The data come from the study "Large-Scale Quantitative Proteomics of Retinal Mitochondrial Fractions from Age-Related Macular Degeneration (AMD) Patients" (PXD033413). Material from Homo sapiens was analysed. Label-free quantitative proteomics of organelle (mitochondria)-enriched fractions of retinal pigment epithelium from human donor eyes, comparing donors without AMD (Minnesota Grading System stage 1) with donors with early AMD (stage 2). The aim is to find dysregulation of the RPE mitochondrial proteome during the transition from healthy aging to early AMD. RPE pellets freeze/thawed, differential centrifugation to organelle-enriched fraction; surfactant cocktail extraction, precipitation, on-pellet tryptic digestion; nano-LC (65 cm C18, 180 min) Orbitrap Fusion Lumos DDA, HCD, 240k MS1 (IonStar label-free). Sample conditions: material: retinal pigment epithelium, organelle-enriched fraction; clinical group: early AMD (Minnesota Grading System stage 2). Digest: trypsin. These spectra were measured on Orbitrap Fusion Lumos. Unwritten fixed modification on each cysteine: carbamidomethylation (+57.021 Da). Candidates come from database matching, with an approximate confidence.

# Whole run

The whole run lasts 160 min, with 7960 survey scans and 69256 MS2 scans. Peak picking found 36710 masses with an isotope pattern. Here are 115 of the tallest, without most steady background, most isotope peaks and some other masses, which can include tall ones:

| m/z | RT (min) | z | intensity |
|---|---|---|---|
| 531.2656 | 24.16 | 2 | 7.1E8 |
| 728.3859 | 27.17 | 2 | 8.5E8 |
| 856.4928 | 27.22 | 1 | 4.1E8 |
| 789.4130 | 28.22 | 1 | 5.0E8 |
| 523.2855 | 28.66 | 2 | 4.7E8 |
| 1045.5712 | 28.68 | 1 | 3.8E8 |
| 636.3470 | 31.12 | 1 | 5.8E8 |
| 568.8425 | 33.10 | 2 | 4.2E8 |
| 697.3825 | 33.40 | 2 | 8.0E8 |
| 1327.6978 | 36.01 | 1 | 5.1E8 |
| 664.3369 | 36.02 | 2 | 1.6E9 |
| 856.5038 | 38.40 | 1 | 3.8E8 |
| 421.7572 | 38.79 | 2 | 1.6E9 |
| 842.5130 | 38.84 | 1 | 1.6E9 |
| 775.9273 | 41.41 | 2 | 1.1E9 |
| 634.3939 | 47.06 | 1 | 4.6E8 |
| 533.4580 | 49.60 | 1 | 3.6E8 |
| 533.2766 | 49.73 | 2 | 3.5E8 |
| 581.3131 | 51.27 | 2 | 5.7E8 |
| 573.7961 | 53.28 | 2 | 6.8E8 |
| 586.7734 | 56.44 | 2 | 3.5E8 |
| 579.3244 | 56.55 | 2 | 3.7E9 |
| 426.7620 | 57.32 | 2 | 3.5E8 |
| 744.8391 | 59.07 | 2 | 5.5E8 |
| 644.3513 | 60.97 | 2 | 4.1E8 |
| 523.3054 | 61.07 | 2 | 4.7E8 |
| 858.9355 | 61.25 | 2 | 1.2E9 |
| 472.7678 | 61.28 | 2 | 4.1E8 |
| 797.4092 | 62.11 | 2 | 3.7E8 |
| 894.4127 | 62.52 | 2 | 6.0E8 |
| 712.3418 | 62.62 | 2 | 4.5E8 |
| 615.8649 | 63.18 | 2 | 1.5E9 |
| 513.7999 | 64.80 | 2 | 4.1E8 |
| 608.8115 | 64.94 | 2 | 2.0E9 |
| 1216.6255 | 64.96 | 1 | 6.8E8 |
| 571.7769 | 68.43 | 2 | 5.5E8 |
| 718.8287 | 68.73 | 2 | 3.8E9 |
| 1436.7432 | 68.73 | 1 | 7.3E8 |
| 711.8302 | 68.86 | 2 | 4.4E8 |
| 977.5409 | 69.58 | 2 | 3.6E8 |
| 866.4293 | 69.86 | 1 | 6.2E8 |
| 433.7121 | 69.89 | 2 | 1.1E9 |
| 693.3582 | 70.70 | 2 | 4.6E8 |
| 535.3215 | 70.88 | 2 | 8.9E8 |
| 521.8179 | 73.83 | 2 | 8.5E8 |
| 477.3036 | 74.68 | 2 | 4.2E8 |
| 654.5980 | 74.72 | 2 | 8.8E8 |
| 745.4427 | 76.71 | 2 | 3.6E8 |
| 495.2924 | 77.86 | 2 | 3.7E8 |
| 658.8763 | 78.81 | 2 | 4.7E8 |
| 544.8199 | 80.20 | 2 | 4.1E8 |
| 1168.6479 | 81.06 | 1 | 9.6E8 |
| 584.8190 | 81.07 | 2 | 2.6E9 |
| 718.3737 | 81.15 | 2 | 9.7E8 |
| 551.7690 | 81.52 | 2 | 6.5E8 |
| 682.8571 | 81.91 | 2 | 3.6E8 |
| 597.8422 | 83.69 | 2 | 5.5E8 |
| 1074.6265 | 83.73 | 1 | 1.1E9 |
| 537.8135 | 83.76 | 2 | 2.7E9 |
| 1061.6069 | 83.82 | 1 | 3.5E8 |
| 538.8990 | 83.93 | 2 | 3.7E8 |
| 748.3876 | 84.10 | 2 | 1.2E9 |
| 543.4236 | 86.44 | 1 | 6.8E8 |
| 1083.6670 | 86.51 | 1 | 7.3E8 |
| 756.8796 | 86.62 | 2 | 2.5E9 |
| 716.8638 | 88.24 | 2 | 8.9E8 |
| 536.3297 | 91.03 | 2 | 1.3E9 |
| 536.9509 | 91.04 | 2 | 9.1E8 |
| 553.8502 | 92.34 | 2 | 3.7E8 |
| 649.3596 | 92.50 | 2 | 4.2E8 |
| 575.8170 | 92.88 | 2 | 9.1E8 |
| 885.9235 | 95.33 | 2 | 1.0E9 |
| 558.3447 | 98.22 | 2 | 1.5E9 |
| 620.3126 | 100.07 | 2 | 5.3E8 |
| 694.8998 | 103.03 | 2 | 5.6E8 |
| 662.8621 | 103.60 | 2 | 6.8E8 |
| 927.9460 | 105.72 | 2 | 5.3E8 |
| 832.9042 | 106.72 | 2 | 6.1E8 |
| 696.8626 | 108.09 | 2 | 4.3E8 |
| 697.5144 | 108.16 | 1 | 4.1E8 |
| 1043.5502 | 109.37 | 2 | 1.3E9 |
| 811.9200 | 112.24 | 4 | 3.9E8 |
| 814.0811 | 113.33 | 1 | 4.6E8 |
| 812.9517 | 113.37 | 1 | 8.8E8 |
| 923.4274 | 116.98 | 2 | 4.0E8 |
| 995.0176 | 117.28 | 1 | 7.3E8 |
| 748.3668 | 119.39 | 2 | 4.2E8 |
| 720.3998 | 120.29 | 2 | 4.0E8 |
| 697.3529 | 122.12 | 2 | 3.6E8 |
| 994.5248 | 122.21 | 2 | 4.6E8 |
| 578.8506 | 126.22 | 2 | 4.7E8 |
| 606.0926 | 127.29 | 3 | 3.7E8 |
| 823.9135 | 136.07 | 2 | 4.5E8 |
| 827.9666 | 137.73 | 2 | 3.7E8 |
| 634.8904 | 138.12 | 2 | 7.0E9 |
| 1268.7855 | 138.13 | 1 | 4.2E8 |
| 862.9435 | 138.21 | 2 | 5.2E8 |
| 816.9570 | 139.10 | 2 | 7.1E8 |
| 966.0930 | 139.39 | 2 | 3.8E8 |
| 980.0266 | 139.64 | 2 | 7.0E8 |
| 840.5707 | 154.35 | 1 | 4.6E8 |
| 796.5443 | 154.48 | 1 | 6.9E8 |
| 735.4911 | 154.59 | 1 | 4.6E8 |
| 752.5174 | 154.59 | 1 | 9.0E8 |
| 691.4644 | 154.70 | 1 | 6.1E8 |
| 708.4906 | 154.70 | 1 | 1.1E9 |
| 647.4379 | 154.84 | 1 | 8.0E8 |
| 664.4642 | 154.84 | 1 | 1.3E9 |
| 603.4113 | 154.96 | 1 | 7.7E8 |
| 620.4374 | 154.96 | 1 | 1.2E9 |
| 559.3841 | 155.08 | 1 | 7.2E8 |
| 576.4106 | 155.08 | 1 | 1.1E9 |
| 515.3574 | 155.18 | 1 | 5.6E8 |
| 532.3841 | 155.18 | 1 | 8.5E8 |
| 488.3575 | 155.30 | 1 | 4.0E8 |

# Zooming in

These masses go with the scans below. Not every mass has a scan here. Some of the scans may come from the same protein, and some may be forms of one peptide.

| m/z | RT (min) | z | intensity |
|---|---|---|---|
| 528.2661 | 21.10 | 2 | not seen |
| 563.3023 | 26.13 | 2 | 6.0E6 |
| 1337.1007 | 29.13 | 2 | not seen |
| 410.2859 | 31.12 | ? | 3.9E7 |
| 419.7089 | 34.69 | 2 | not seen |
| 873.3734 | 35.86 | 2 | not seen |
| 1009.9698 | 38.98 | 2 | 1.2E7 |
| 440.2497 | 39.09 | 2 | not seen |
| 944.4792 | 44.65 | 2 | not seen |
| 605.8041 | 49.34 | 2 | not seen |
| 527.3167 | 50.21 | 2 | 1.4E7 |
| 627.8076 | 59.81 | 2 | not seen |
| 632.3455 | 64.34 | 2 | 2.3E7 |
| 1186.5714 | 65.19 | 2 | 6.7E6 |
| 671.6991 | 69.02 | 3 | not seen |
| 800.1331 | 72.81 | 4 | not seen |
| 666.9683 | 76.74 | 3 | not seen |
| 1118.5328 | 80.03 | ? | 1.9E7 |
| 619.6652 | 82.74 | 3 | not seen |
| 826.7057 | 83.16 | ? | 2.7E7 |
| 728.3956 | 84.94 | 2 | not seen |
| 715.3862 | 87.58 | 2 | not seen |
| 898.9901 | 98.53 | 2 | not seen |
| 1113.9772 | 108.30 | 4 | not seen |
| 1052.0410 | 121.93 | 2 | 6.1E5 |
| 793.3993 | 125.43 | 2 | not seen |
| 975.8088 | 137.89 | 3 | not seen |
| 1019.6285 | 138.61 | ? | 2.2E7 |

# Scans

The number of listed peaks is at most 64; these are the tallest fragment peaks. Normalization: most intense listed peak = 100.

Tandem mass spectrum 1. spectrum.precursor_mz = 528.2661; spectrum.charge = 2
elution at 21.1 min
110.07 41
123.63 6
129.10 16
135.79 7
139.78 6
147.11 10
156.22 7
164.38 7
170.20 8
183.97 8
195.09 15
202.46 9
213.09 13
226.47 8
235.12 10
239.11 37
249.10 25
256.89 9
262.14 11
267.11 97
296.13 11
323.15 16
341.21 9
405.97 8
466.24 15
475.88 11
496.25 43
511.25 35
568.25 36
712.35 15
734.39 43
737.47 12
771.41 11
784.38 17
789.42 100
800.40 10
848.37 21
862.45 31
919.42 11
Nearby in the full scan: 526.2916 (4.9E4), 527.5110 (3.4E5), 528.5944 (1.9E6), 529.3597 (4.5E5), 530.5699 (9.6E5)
Top hit: HEPPVPHDK
Estimated confidence: confident
From: Solute carrier family 38 member 10 (SLC38A10, Q9HBR0)
Annotation:
Imm-H 110.07
y1-18 129.10
y1 147.11
internal PH 235.12
a2 239.11
b2-18 249.10
y2 262.14
b2 267.11
y4 496.25
y7-18 771.41
y7 789.42

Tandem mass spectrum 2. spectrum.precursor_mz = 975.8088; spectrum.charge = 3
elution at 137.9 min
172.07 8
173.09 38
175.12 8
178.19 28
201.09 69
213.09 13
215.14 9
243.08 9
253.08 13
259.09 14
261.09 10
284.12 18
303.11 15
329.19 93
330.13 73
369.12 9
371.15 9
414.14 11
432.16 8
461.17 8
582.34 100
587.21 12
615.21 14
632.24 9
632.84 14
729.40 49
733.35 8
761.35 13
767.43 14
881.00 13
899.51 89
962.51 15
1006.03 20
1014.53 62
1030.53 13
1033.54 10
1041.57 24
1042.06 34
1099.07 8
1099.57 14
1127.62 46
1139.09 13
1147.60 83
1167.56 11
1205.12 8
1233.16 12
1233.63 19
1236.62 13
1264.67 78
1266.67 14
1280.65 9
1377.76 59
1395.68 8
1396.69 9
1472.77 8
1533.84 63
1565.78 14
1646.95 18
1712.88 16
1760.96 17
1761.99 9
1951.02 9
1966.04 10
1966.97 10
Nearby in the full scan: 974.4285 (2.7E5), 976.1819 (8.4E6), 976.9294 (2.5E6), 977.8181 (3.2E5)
Top hit: AEEMGNPDASYNLGVLHLDGIFPGVPGR
Estimated confidence: confident
From: Protein sel-1 homolog 3 (SEL1L3, Q68CR1)
Annotation:
internal GN 172.07
a2 173.09
y1 175.12
b2 201.09
internal PD 213.09
internal EM-18 243.08
internal EE 259.09
internal EM 261.09
internal PDA 284.12
internal MGN 303.11
y3 329.19
b3 330.13
internal PDAS 371.15
internal EMGN 432.16
b4 461.17
y6 582.34
b6-17 615.21
b6 632.24
y12(2+) 632.84
y7 729.40
y15(2+) 767.43
y17(2+) 881.00
y9 899.51
y18(2+) 962.51
y19(2+) 1006.03
y10 1014.53
y20(2+) 1041.57
y20(2+) M+1 1042.06
y21(2+) 1099.07
y21(2+) M+1 1099.57
y11 1127.62
y22-17(2+) 1139.09
y22(2+) 1147.60
y12 1264.67
y13 1377.76
y15 1533.84
y16 1646.95
y17 1760.96

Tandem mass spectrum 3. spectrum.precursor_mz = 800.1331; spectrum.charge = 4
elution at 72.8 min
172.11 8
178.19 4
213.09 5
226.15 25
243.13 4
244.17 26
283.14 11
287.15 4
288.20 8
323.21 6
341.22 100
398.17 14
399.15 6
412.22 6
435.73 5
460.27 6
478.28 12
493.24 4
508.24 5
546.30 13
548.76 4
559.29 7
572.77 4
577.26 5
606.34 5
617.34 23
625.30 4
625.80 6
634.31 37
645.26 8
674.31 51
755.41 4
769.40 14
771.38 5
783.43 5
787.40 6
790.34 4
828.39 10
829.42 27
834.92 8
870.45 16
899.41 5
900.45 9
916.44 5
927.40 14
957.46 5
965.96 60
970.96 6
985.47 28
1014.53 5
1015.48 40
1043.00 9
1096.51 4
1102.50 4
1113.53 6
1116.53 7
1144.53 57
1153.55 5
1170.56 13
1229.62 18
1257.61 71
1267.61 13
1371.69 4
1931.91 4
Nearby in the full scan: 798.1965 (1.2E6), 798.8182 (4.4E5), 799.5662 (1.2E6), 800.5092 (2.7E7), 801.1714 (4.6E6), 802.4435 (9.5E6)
Top hit: FRLEAPDADELPKGEFDPGQDTYQHPPK
Estimated confidence: confident
From: Aconitate hydratase, mitochondrial (ACO2, Q99798)
Annotation:
internal PD 213.09
y2-18 226.15
internal LE 243.13
y2 244.17
internal PGQ 283.14
b2-17 287.15
y3-18 323.21
y3 341.22
internal DPGQ 398.17
internal PDAD 399.15
internal PKGE 412.22
y7(2+) 435.73
y4-18 460.27
y4 478.28
y8(2+) 493.24
b9(2+) 508.24
b4 546.30
y9-17(2+) 548.76
internal PKGEF 559.29
b10(2+) 572.77
y5 606.34
b5 617.34
y11-18(2+) 625.30
y11-17(2+) 625.80
y11(2+) 634.31
internal PKGEFD 674.31
y6 769.40
b7 829.42
b15(2+) 834.92
y7 870.45
b8 900.45
b17-17(2+) 957.46
b17(2+) 965.96
y17(2+) 970.96
y8 985.47
b9 1015.48
b19(2+) 1043.00
y9-17 1096.51
y9 1113.53
a10 1116.53
b10 1144.53
y10 1170.56
a11 1229.62
b11 1257.61
y11 1267.61

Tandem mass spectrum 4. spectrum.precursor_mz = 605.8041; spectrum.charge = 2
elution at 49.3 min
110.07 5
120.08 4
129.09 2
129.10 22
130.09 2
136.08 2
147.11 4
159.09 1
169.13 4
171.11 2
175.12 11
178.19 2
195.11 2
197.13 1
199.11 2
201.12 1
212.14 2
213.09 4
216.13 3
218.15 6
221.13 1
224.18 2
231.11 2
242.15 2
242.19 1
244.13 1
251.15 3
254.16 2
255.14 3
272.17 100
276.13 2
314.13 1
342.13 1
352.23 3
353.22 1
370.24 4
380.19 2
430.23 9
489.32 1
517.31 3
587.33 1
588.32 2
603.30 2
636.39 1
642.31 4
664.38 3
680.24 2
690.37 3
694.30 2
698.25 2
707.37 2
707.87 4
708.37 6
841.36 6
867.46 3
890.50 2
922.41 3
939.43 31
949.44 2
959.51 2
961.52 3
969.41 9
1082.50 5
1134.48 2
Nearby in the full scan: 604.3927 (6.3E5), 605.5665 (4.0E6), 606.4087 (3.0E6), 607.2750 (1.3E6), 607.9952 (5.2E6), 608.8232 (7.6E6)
Top hit: KLQFFCDPR
Estimated confidence: confident
From: Acylglycerol kinase, mitochondrial (AGK, Q53H12)
Annotation:
Imm-F 120.08
y1 175.12
internal DP 213.09
b2-18 224.18
internal LQ 242.15
b2 242.19
y2-18 254.16
y2-17 255.14
y2 272.17
internal QF 276.13
b3-18 352.23
b3-17 353.22
b3 370.24
a4 489.32
b4 517.31
a5 636.39
b5 664.38
y5 694.30
y6 841.36
b7-17 922.41
b7 939.43
y7 969.41
y8 1082.50

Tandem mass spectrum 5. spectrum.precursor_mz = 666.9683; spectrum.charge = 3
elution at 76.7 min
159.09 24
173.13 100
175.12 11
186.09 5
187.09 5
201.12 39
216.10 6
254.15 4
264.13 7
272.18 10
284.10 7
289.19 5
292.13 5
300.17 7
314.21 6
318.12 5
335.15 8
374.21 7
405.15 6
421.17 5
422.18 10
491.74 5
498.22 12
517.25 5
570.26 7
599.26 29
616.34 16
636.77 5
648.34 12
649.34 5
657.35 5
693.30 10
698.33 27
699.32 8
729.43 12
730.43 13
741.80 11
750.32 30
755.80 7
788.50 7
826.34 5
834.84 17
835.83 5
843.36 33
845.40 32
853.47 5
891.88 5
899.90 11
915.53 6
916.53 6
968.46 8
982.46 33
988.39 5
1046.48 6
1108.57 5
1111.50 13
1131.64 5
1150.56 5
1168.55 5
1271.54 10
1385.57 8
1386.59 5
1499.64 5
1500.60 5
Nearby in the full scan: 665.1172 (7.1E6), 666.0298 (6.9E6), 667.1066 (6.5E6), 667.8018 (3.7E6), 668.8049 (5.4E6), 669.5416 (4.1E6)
Top hit: SLLWNNCEHFVTYCR
Estimated confidence: confident
From: Lecithin retinol acyltransferase (LRAT, O95237)
Annotation:
Imm-W 159.09
a2 173.13
y1 175.12
b2 201.12
internal LW-28 272.18
internal LW 300.17
b3 314.21
y2-17 318.12
y2 335.15
y7(2+) 491.74
y3 498.22
y4 599.26
y10(2+) 693.30
y5 698.33
y11-17(2+) 741.80
y11(2+) 750.32
y12-17(2+) 834.84
y12(2+) 843.36
y6 845.40
y13(2+) 899.90
y7 982.46
y8 1111.50
y9 1271.54
y10 1385.57
y11 1499.64

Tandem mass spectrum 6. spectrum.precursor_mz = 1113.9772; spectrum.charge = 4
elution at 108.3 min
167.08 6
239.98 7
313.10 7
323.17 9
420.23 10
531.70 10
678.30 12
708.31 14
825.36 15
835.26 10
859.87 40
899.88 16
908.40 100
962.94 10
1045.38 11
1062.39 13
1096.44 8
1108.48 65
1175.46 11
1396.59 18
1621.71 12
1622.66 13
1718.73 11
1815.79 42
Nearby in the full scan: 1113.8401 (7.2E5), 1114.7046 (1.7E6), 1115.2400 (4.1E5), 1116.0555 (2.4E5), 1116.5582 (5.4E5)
Top hit: QCACAEDQVLDADGVTCLANPSYVPPPQCQPGEFACANSR
Estimated confidence: possible
From: Prolow-density lipoprotein receptor-related protein 1 (LRP1, Q07954), if the peptide is right
Annotation:
internal PPQ 323.17
internal PPPQ 420.23
y6 678.30
internal PPPQCQ 708.31
y7 825.36
b7 835.26
y15(2+) 859.87
y16-17(2+) 899.88
y16(2+) 908.40
b9-17 1045.38
b9 1062.39
y10 1108.48
y12 1396.59
y14 1621.71
y15 1718.73
y16 1815.79

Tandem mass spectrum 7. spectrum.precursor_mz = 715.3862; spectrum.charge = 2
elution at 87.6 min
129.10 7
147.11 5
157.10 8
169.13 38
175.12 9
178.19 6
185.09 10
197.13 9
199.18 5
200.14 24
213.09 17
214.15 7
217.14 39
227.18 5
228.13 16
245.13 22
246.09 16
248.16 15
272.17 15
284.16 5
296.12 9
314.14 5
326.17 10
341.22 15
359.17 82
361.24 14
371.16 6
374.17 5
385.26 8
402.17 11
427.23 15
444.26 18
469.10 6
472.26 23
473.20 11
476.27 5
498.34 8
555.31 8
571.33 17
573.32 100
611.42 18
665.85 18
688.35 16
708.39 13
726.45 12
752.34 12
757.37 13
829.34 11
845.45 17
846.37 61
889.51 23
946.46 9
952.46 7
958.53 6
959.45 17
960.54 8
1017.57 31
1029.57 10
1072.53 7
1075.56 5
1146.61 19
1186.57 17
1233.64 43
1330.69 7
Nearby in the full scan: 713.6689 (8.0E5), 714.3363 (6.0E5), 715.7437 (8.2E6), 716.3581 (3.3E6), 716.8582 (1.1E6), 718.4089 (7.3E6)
Top hit: VPSEGAYDIILPR
Estimated confidence: confident
From: G-protein coupled receptor family C group 5 member C (GPRC5C, Q9NQ84)
Annotation:
a2 169.13
y1 175.12
b2 197.13
y2 272.17
b3 284.16
internal PSE-18 296.12
internal PSE 314.14
internal PSEG 371.16
y3 385.26
y4 498.34
y5 611.42
y12(2+) 665.85
y6 726.45
y7 889.51
y9 1017.57
y10 1146.61
y11 1233.64
y12 1330.69

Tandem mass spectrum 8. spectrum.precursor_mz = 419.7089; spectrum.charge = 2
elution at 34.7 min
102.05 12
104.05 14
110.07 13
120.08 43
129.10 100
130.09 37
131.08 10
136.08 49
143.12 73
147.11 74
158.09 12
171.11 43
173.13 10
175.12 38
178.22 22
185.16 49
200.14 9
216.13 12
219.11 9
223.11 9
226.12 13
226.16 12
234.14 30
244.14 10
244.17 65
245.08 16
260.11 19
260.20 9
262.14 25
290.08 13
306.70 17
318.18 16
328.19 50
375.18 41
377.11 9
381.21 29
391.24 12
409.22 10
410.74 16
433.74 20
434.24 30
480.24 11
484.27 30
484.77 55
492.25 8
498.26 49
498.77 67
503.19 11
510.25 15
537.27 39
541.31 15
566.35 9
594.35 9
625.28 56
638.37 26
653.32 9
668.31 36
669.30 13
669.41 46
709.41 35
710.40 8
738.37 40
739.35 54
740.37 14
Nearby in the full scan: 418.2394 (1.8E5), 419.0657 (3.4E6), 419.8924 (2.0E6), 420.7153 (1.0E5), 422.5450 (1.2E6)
Top hit: VAMGAFDK
Estimated confidence: confident
From: Medium-chain specific acyl-CoA dehydrogenase, mitochondrial (ACADM, P11310)
Annotation:
Imm-M 104.05
Imm-F 120.08
y1-18 129.10
y1-17 130.09
a2 143.12
y1 147.11
b2 171.11
internal AMG 260.11
y2 262.14
y4 480.24
y5 537.27
y6 668.31

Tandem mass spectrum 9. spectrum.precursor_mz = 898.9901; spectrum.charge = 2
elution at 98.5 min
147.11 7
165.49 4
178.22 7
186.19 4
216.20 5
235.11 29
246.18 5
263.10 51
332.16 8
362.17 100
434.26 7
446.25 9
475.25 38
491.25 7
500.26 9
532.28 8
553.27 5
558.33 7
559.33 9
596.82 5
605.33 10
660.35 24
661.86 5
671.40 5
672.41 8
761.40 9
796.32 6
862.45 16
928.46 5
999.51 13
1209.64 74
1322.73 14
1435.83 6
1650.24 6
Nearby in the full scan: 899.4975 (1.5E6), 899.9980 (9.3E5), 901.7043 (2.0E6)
Top hit: DFVIIPLHTTPETSVK
Estimated confidence: confident
From: Deoxyribonuclease gamma (DNASE1L3, Q13609)
Annotation:
y1 147.11
a2 235.11
y2 246.18
b2 263.10
b3 362.17
y4 434.26
b4 475.25
y9-18(2+) 491.25
y9(2+) 500.26
y11-17(2+) 596.82
y11(2+) 605.33
y6 660.35
y12(2+) 661.86
y7 761.40
y8 862.45
y9 999.51
y11 1209.64
y12 1322.73

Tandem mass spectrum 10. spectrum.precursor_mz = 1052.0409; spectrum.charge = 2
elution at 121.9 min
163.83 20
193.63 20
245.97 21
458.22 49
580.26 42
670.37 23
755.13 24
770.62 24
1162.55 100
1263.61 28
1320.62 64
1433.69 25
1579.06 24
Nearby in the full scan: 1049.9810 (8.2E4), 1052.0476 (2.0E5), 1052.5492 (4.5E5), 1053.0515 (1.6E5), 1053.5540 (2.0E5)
Top hit: ISEQIVIGTPGTVLDWCSK
Estimated confidence: probable
From: ATP-dependent RNA helicase DDX19B (DDX19B, Q9UMR2) (or a close relative)
Annotation:
b4 458.22
y4 580.26
b6 670.37
y10 1162.55
y11 1263.61
y12 1320.62
y13 1433.69

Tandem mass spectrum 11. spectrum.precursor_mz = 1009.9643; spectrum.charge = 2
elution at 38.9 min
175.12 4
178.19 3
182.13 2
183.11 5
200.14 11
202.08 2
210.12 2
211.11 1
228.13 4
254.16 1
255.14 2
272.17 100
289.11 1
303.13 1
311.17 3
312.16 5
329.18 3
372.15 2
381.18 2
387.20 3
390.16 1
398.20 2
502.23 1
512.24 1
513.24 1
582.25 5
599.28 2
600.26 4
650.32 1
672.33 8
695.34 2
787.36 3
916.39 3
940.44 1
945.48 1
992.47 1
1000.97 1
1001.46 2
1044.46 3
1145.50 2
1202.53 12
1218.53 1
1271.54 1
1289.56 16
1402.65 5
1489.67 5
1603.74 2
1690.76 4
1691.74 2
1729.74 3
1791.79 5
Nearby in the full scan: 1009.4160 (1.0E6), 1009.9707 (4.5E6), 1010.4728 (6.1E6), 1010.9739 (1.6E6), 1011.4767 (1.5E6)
Top hit: QVTSNSLSGTQEDGLDDPR
Estimated confidence: confident
From: Alpha-2-macroglobulin receptor-associated protein (LRPAP1, P30533)
Annotation:
y1 175.12
a2 200.14
internal SN 202.08
b2-18 210.12
b2-17 211.11
b2 228.13
y2-18 254.16
y2-17 255.14
y2 272.17
internal SNS 289.11
internal TSN 303.13
b3-18 311.17
b3-17 312.16
b3 329.18
y3 387.20
internal TSNS 390.16
b4-18 398.20
y4 502.23
b5-18 512.24
b5-17 513.24
b6-18 599.28
b6-17 600.26
y6 672.33
y7 787.36
y8 916.39
precursor-18(2+) 1000.97
precursor-17(2+) 1001.46
y9 1044.46
y10 1145.50
y11 1202.53
y12-18 1271.54
y12 1289.56
y13 1402.65
y14 1489.67
y15 1603.74
y16 1690.76
b17-18 1729.74
y17 1791.79

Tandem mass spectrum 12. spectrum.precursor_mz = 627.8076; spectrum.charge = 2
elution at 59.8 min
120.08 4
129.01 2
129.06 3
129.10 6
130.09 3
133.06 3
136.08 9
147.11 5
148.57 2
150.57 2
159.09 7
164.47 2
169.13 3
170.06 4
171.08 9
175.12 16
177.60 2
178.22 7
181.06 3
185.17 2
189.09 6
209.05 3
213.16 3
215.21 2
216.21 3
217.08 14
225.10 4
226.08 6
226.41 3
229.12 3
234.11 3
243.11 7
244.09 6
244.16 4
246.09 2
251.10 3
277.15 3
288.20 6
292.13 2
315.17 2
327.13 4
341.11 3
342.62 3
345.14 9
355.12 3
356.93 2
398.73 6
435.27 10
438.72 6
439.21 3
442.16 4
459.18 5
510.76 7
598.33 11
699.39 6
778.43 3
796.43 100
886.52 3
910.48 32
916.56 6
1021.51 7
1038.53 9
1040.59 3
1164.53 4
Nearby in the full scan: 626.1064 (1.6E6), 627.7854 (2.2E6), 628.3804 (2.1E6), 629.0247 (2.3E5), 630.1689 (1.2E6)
Top hit: TDQNPTYFLR
Estimated confidence: confident
From: 5'-nucleotidase domain-containing protein 3 (NT5DC3, Q86UY8)
Annotation:
Imm-F 120.08
Imm-Y 136.08
y1 175.12
a2 189.09
b2 217.08
internal QN 243.11
internal DQ 244.09
y2 288.20
b3-18 327.13
b3 345.14
y6(2+) 398.73
y3 435.27
b4-17 442.16
b4 459.18
y8-18(2+) 510.76
y4 598.33
y5 699.39
y6-18 778.43
y6 796.43
y7 910.48
y8-17 1021.51
y8 1038.53

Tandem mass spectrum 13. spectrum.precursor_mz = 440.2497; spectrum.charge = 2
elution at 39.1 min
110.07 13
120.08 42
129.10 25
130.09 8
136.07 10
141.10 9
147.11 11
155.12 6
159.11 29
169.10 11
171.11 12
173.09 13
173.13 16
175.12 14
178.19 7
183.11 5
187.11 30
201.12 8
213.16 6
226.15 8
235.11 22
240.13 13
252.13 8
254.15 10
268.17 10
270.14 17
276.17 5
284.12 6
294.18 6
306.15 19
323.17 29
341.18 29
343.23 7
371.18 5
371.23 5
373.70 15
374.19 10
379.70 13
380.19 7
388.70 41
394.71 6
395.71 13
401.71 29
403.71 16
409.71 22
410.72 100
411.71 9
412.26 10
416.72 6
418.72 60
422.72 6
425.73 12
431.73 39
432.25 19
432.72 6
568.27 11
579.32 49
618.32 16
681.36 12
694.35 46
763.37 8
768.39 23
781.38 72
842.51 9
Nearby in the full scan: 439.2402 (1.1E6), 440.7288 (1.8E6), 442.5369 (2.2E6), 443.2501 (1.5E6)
Top hit: none found

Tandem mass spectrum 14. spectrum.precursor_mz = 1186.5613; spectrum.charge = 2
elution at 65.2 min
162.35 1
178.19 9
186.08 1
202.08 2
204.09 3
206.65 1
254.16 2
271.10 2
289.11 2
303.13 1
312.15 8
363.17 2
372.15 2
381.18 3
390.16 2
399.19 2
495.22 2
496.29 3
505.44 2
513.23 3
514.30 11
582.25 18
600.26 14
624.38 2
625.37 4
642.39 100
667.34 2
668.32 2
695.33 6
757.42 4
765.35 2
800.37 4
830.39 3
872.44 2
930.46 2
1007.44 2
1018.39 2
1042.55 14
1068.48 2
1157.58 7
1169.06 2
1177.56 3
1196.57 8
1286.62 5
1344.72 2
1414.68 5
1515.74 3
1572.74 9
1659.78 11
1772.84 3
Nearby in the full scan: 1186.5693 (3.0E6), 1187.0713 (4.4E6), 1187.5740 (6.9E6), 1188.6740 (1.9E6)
Top hit: [Gln->pyro-Glu]-QVTSNSLSGTQEDGLDDPRLEK
Estimated confidence: confident
From: Alpha-2-macroglobulin receptor-associated protein (LRPAP1, P30533)
Annotation:
internal SN 202.08
internal PR 254.16
internal SNS-18 271.10
internal SNS 289.11
internal TSN 303.13
b3 312.15
b4-18 381.18
internal TSNS 390.16
b4 399.19
b5-18 495.22
internal PRLE 496.29
b5 513.23
b6-18 582.25
b6 600.26
y5-18 624.38
y5-17 625.37
y5 642.39
b7-18 695.33
y6 757.42
b8 800.37
y15(2+) 830.39
y7 872.44
y17(2+) 930.46
y9 1042.55
b11-18 1068.48
y10 1157.58
precursor-18(2+) 1177.56
y11 1286.62
y12 1414.68
y14 1572.74
y15 1659.78

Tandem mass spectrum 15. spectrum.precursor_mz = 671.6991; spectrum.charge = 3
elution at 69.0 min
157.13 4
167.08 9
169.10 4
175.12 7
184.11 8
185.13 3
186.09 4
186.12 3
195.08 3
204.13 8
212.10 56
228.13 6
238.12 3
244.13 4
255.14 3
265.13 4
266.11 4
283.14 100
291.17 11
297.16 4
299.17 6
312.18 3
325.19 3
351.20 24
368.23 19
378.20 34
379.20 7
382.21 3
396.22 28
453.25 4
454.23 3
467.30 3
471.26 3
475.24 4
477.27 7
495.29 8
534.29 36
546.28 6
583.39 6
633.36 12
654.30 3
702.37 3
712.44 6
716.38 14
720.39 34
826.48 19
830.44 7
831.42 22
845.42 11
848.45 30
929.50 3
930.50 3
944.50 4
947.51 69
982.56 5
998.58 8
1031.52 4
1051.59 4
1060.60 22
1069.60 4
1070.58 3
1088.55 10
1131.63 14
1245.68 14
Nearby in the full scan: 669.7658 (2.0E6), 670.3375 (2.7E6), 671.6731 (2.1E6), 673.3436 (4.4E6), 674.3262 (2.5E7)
Top hit: RITIVENVGSVEGLAYHR
Estimated confidence: probable
From: Prolow-density lipoprotein receptor-related protein 1 (LRP1, Q07954)
Annotation:
y1 175.12
b3(2+) 186.12
y4-17(2+) 265.13
y2 312.18
b4-17 467.30
y3 475.24
y4 546.28
b5 583.39
b6 712.44
y6 716.38
b7 826.48
y7 845.42
y8 944.50
b9 982.56
y9 1031.52
b10-18 1051.59
b10 1069.60
y10 1088.55

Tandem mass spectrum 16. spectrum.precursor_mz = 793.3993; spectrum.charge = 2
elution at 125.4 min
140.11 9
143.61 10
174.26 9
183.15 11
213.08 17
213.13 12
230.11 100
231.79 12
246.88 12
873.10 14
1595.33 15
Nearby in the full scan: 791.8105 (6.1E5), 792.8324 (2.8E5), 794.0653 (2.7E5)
Top hit: GTAAESGEEAARAIPR
Estimated confidence: possible
From: Beta/gamma crystallin domain-containing protein 1 (CRYBG1, Q9Y4K1), if the peptide is right
Annotation:
b3 230.11

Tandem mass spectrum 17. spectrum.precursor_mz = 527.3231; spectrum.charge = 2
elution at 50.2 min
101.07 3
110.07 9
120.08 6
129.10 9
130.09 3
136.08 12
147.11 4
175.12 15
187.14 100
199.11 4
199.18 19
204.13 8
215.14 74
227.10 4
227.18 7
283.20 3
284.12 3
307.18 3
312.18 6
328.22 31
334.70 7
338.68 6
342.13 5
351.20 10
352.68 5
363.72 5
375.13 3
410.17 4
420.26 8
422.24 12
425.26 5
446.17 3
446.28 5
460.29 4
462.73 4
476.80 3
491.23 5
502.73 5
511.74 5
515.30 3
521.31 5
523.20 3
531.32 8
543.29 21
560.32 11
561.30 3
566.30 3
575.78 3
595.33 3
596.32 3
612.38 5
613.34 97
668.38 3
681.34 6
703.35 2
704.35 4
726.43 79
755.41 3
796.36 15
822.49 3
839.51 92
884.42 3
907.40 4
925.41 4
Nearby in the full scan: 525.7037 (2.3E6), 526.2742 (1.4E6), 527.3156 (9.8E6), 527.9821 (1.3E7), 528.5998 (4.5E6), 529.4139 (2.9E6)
Top hit: TLLISTLHR
Estimated confidence: confident
From: Prolow-density lipoprotein receptor-related protein 1 (LRP1, Q07954)
Annotation:
Imm-H 110.07
y1 175.12
a2 187.14
internal LL-28 199.18
b2 215.14
internal LL 227.18
y5(2+) 307.18
y2 312.18
b3 328.22
y6(2+) 363.72
y7(2+) 420.26
y3 425.26
y8(2+) 476.80
y5-18 595.33
y5-17 596.32
y5 613.34
y6 726.43
y7-17 822.49
y7 839.51

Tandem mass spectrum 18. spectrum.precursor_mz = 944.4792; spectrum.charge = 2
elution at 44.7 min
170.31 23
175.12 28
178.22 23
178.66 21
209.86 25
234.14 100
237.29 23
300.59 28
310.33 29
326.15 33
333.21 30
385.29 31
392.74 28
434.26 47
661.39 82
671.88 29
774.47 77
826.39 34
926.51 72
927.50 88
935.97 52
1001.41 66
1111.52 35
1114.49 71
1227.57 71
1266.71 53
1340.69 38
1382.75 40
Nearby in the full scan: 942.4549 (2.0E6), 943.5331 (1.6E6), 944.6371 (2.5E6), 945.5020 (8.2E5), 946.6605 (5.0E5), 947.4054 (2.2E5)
Top hit: GGTQYDQNHIILNTVSK
Estimated confidence: probable
From: Beta/gamma crystallin domain-containing protein 1 (CRYBG1, Q9Y4K1)
Annotation:
y2 234.14
b4-18 326.15
y3 333.21
y4 434.26
y6 661.39
y7 774.47
precursor-17(2+) 935.97
b9 1001.41
b10 1114.49
b11 1227.57
y11 1266.71

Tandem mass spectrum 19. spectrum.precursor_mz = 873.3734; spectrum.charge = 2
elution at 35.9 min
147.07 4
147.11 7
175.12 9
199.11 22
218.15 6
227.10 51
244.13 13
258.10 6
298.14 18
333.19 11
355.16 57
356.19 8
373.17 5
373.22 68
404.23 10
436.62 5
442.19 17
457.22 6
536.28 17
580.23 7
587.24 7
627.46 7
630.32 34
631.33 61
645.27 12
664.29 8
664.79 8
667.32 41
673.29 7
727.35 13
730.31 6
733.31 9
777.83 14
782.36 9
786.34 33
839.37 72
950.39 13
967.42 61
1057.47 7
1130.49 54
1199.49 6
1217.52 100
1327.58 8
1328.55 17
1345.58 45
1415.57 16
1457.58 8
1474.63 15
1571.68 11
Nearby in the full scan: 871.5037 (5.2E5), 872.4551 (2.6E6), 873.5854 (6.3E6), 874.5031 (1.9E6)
Top hit: SSPEQSYQGDMYPTR
Estimated confidence: confident
From: G-protein coupled receptor family C group 5 member C (GPRC5C, Q9NQ84)
Annotation:
a2 147.07
y1 175.12
internal PT 199.11
internal PE 227.10
a3 244.13
internal PEQ 355.16
y3-17 356.19
y3 373.22
internal SPEQ 442.19
y4 536.28
y11-18(2+) 664.29
y11-18(2+) M+1 664.79
y5 667.32
internal PEQSYQ 733.31
y13-17(2+) 777.83
y13(2+) 786.34
y7 839.37
y8-17 950.39
y8 967.42
y9 1130.49
y10 1217.52
y11-17 1328.55
y11 1345.58
y12 1474.63
y13 1571.68

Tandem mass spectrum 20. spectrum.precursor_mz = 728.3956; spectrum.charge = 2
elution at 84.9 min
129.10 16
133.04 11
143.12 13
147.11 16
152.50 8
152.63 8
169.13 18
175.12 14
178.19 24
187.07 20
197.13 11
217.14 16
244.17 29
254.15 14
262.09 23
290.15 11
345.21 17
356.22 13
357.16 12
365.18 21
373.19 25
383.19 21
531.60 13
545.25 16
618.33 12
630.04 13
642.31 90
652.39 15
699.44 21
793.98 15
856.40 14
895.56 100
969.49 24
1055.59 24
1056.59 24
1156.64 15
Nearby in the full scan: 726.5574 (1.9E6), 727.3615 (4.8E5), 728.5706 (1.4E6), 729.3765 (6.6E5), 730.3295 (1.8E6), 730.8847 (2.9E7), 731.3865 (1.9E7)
Top hit: EGLTCPVGIALTPK
Estimated confidence: confident
From: E3 ubiquitin-protein ligase TRIM32 (TRIM32, Q13049)
Annotation:
y1-18 129.10
Imm-C(cam) 133.04
y1 147.11
b2 187.07
y2 244.17
internal PVG 254.15
y3 345.21
b4-18 383.19
y7 699.44
y9 895.56
y10 1055.59
y10 M+1 1056.59
y11 1156.64

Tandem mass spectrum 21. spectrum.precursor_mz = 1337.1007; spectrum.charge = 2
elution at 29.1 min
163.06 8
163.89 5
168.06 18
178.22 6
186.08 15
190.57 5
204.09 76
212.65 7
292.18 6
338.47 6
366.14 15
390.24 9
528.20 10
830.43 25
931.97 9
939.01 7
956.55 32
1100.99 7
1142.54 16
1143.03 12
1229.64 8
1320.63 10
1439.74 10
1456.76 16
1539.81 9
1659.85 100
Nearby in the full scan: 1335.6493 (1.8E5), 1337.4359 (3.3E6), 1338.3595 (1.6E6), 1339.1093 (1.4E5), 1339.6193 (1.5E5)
Top hit: LN[Glycan:HexNAc2Hex5]GTDPIVAADSKR
Estimated confidence: probable
From: Prolow-density lipoprotein receptor-related protein 1 (LRP1, Q07954)
Annotation:
HexNAc-2H2O 168.06
HexNAc-H2O 186.08
HexNAc 204.09
HexHexNAc 366.14
y3 390.24
Hex2HexNAc 528.20
Y1(2+) 830.43
Y2(2+) 931.97
y9 956.55
y12 1229.64
Y0 1456.76
Y1 1659.85

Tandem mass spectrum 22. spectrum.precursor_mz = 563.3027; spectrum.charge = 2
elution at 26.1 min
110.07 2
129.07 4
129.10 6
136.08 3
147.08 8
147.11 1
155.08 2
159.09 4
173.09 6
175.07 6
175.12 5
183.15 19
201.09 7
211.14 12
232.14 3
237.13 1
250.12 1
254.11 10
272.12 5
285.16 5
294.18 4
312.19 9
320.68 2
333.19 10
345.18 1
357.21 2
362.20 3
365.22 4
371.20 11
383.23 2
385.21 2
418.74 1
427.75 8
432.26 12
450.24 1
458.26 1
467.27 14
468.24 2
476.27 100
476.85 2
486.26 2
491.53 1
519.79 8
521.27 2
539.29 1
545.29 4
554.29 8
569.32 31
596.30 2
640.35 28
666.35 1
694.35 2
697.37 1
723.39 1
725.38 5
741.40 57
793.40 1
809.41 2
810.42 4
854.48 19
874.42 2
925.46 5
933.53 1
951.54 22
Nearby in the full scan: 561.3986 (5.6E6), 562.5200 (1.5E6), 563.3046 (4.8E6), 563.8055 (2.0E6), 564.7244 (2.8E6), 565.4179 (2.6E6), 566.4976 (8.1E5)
Top hit: SSPQALVPNGR
Estimated confidence: probable
From: Transmembrane protein 79 (TMEM79, Q9BSE2)
Annotation:
a2 147.08
b2 175.07
y1 175.12
y2 232.14
b3-18 254.11
b3 272.12
y8(2+) 427.75
y9(2+) 476.27
y10(2+) 519.79
precursor-18(2+) 554.29
b7-17 666.35
y8 854.48
y9 951.54

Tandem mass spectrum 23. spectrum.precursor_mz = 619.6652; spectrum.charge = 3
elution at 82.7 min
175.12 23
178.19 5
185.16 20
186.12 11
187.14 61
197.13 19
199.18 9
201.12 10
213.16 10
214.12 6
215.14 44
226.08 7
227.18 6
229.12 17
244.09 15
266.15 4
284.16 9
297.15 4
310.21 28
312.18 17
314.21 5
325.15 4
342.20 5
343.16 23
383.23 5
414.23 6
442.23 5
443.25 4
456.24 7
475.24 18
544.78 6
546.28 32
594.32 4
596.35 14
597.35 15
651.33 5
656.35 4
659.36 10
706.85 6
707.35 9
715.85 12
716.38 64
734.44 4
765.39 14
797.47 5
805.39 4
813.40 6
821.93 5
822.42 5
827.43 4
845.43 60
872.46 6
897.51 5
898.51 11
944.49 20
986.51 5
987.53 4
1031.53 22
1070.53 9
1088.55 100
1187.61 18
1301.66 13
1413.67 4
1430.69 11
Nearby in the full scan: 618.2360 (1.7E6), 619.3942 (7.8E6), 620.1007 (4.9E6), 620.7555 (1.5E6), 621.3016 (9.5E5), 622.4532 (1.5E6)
Against scan 15, this peptide measures about 156.10 Da lighter. Recurring here: that scan's y2, y3, y4, y6, y7, y8, y9 and y10.
Top hit: ITIVENVGSVEGLAYHR
Estimated confidence: confident
From: Prolow-density lipoprotein receptor-related protein 1 (LRP1, Q07954)
Annotation:
y1 175.12
internal IV-28 185.16
internal NV-28 186.12
a2 187.14
b2-18 197.13
internal VE-28 201.12
internal IV 213.16
internal NV 214.12
b2 215.14
internal EN-18 226.08
internal VE 229.12
internal EN 244.09
b3-18 310.21
y2 312.18
internal TIV 314.21
internal VEN-18 325.15
internal IVE 342.20
internal VEN 343.16
internal VENV 442.23
internal TIVE 443.25
internal IVEN 456.24
y3 475.24
y10(2+) 544.78
y4 546.28
y11(2+) 594.32
y12(2+) 651.33
y5 659.36
y13-18(2+) 706.85
y13-17(2+) 707.35
y13(2+) 715.85
y6 716.38
y14(2+) 765.39
y15(2+) 821.93
y7 845.43
y16(2+) 872.46
y8 944.49
y9 1031.53
y10-18 1070.53
y10 1088.55
y11 1187.61
y12 1301.66
y13-17 1413.67
y13 1430.69

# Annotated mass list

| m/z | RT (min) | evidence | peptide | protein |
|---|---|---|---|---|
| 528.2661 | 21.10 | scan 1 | HEPPVPHDK | SLC38A10 |
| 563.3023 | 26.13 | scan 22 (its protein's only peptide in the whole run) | SSPQALVPNGR | TMEM79 (rests on one peptide) |
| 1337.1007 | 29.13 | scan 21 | LN[Glycan:HexNAc2Hex5]GTDPIVAADSKR | LRP1 |
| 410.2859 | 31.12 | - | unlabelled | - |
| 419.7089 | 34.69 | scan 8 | VAMGAFDK | ACADM |
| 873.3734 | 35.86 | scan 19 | SSPEQSYQGDMYPTR | GPRC5C |
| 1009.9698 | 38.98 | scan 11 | QVTSNSLSGTQEDGLDDPR | LRPAP1 |
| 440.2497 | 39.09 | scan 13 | unlabelled | - |
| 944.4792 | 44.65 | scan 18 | GGTQYDQNHIILNTVSK | CRYBG1 |
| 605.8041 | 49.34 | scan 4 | KLQFFCDPR | AGK |
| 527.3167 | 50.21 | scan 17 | TLLISTLHR | LRP1 |
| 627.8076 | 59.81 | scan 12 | TDQNPTYFLR | NT5DC3 |
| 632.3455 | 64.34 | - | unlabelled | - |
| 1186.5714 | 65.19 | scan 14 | [Gln->pyro-Glu]-QVTSNSLSGTQEDGLDDPRLEK | LRPAP1 |
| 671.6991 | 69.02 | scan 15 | RITIVENVGSVEGLAYHR | LRP1 |
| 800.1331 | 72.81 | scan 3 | FRLEAPDADELPKGEFDPGQDTYQHPPK | ACO2 |
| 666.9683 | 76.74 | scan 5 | SLLWNNCEHFVTYCR | LRAT |
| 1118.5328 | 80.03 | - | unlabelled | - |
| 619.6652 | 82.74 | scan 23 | ITIVENVGSVEGLAYHR | LRP1 |
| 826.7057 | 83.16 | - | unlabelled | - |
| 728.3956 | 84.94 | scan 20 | EGLTCPVGIALTPK | TRIM32 |
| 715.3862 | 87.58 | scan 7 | VPSEGAYDIILPR | GPRC5C |
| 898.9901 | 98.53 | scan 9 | DFVIIPLHTTPETSVK | DNASE1L3 |
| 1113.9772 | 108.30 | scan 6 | QCACAEDQVLDADGVTCLANPSYVPPPQCQPGEFACANSR (uncertain) | LRP1, if the peptide is right |
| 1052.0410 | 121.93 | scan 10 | ISEQIVIGTPGTVLDWCSK | DDX19B (or a close relative) |
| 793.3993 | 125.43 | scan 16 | GTAAESGEEAARAIPR (uncertain) | CRYBG1, if the peptide is right |
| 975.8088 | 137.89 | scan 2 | AEEMGNPDASYNLGVLHLDGIFPGVPGR | SEL1L3 |
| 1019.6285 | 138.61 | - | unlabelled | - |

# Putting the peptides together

- Scans 7 and 19: 2 peptides of G-protein coupled receptor family C group 5 member C (GPRC5C, Q9NQ84). These scans cover residues 306-320 and 381-393 of its 441 residues.
- Scans 11 and 14: 2 peptides of Alpha-2-macroglobulin receptor-associated protein (LRPAP1, P30533). These scans cover residues 132-153 of its 357 residues.
- Scans 15, 17, 21 and 23: 4 peptides of Prolow-density lipoprotein receptor-related protein 1 (LRP1, Q07954). These scans cover residues 2275-2292, 3266-3274 and 4074-4087 of its 4544 residues. Scan 6 may belong here too.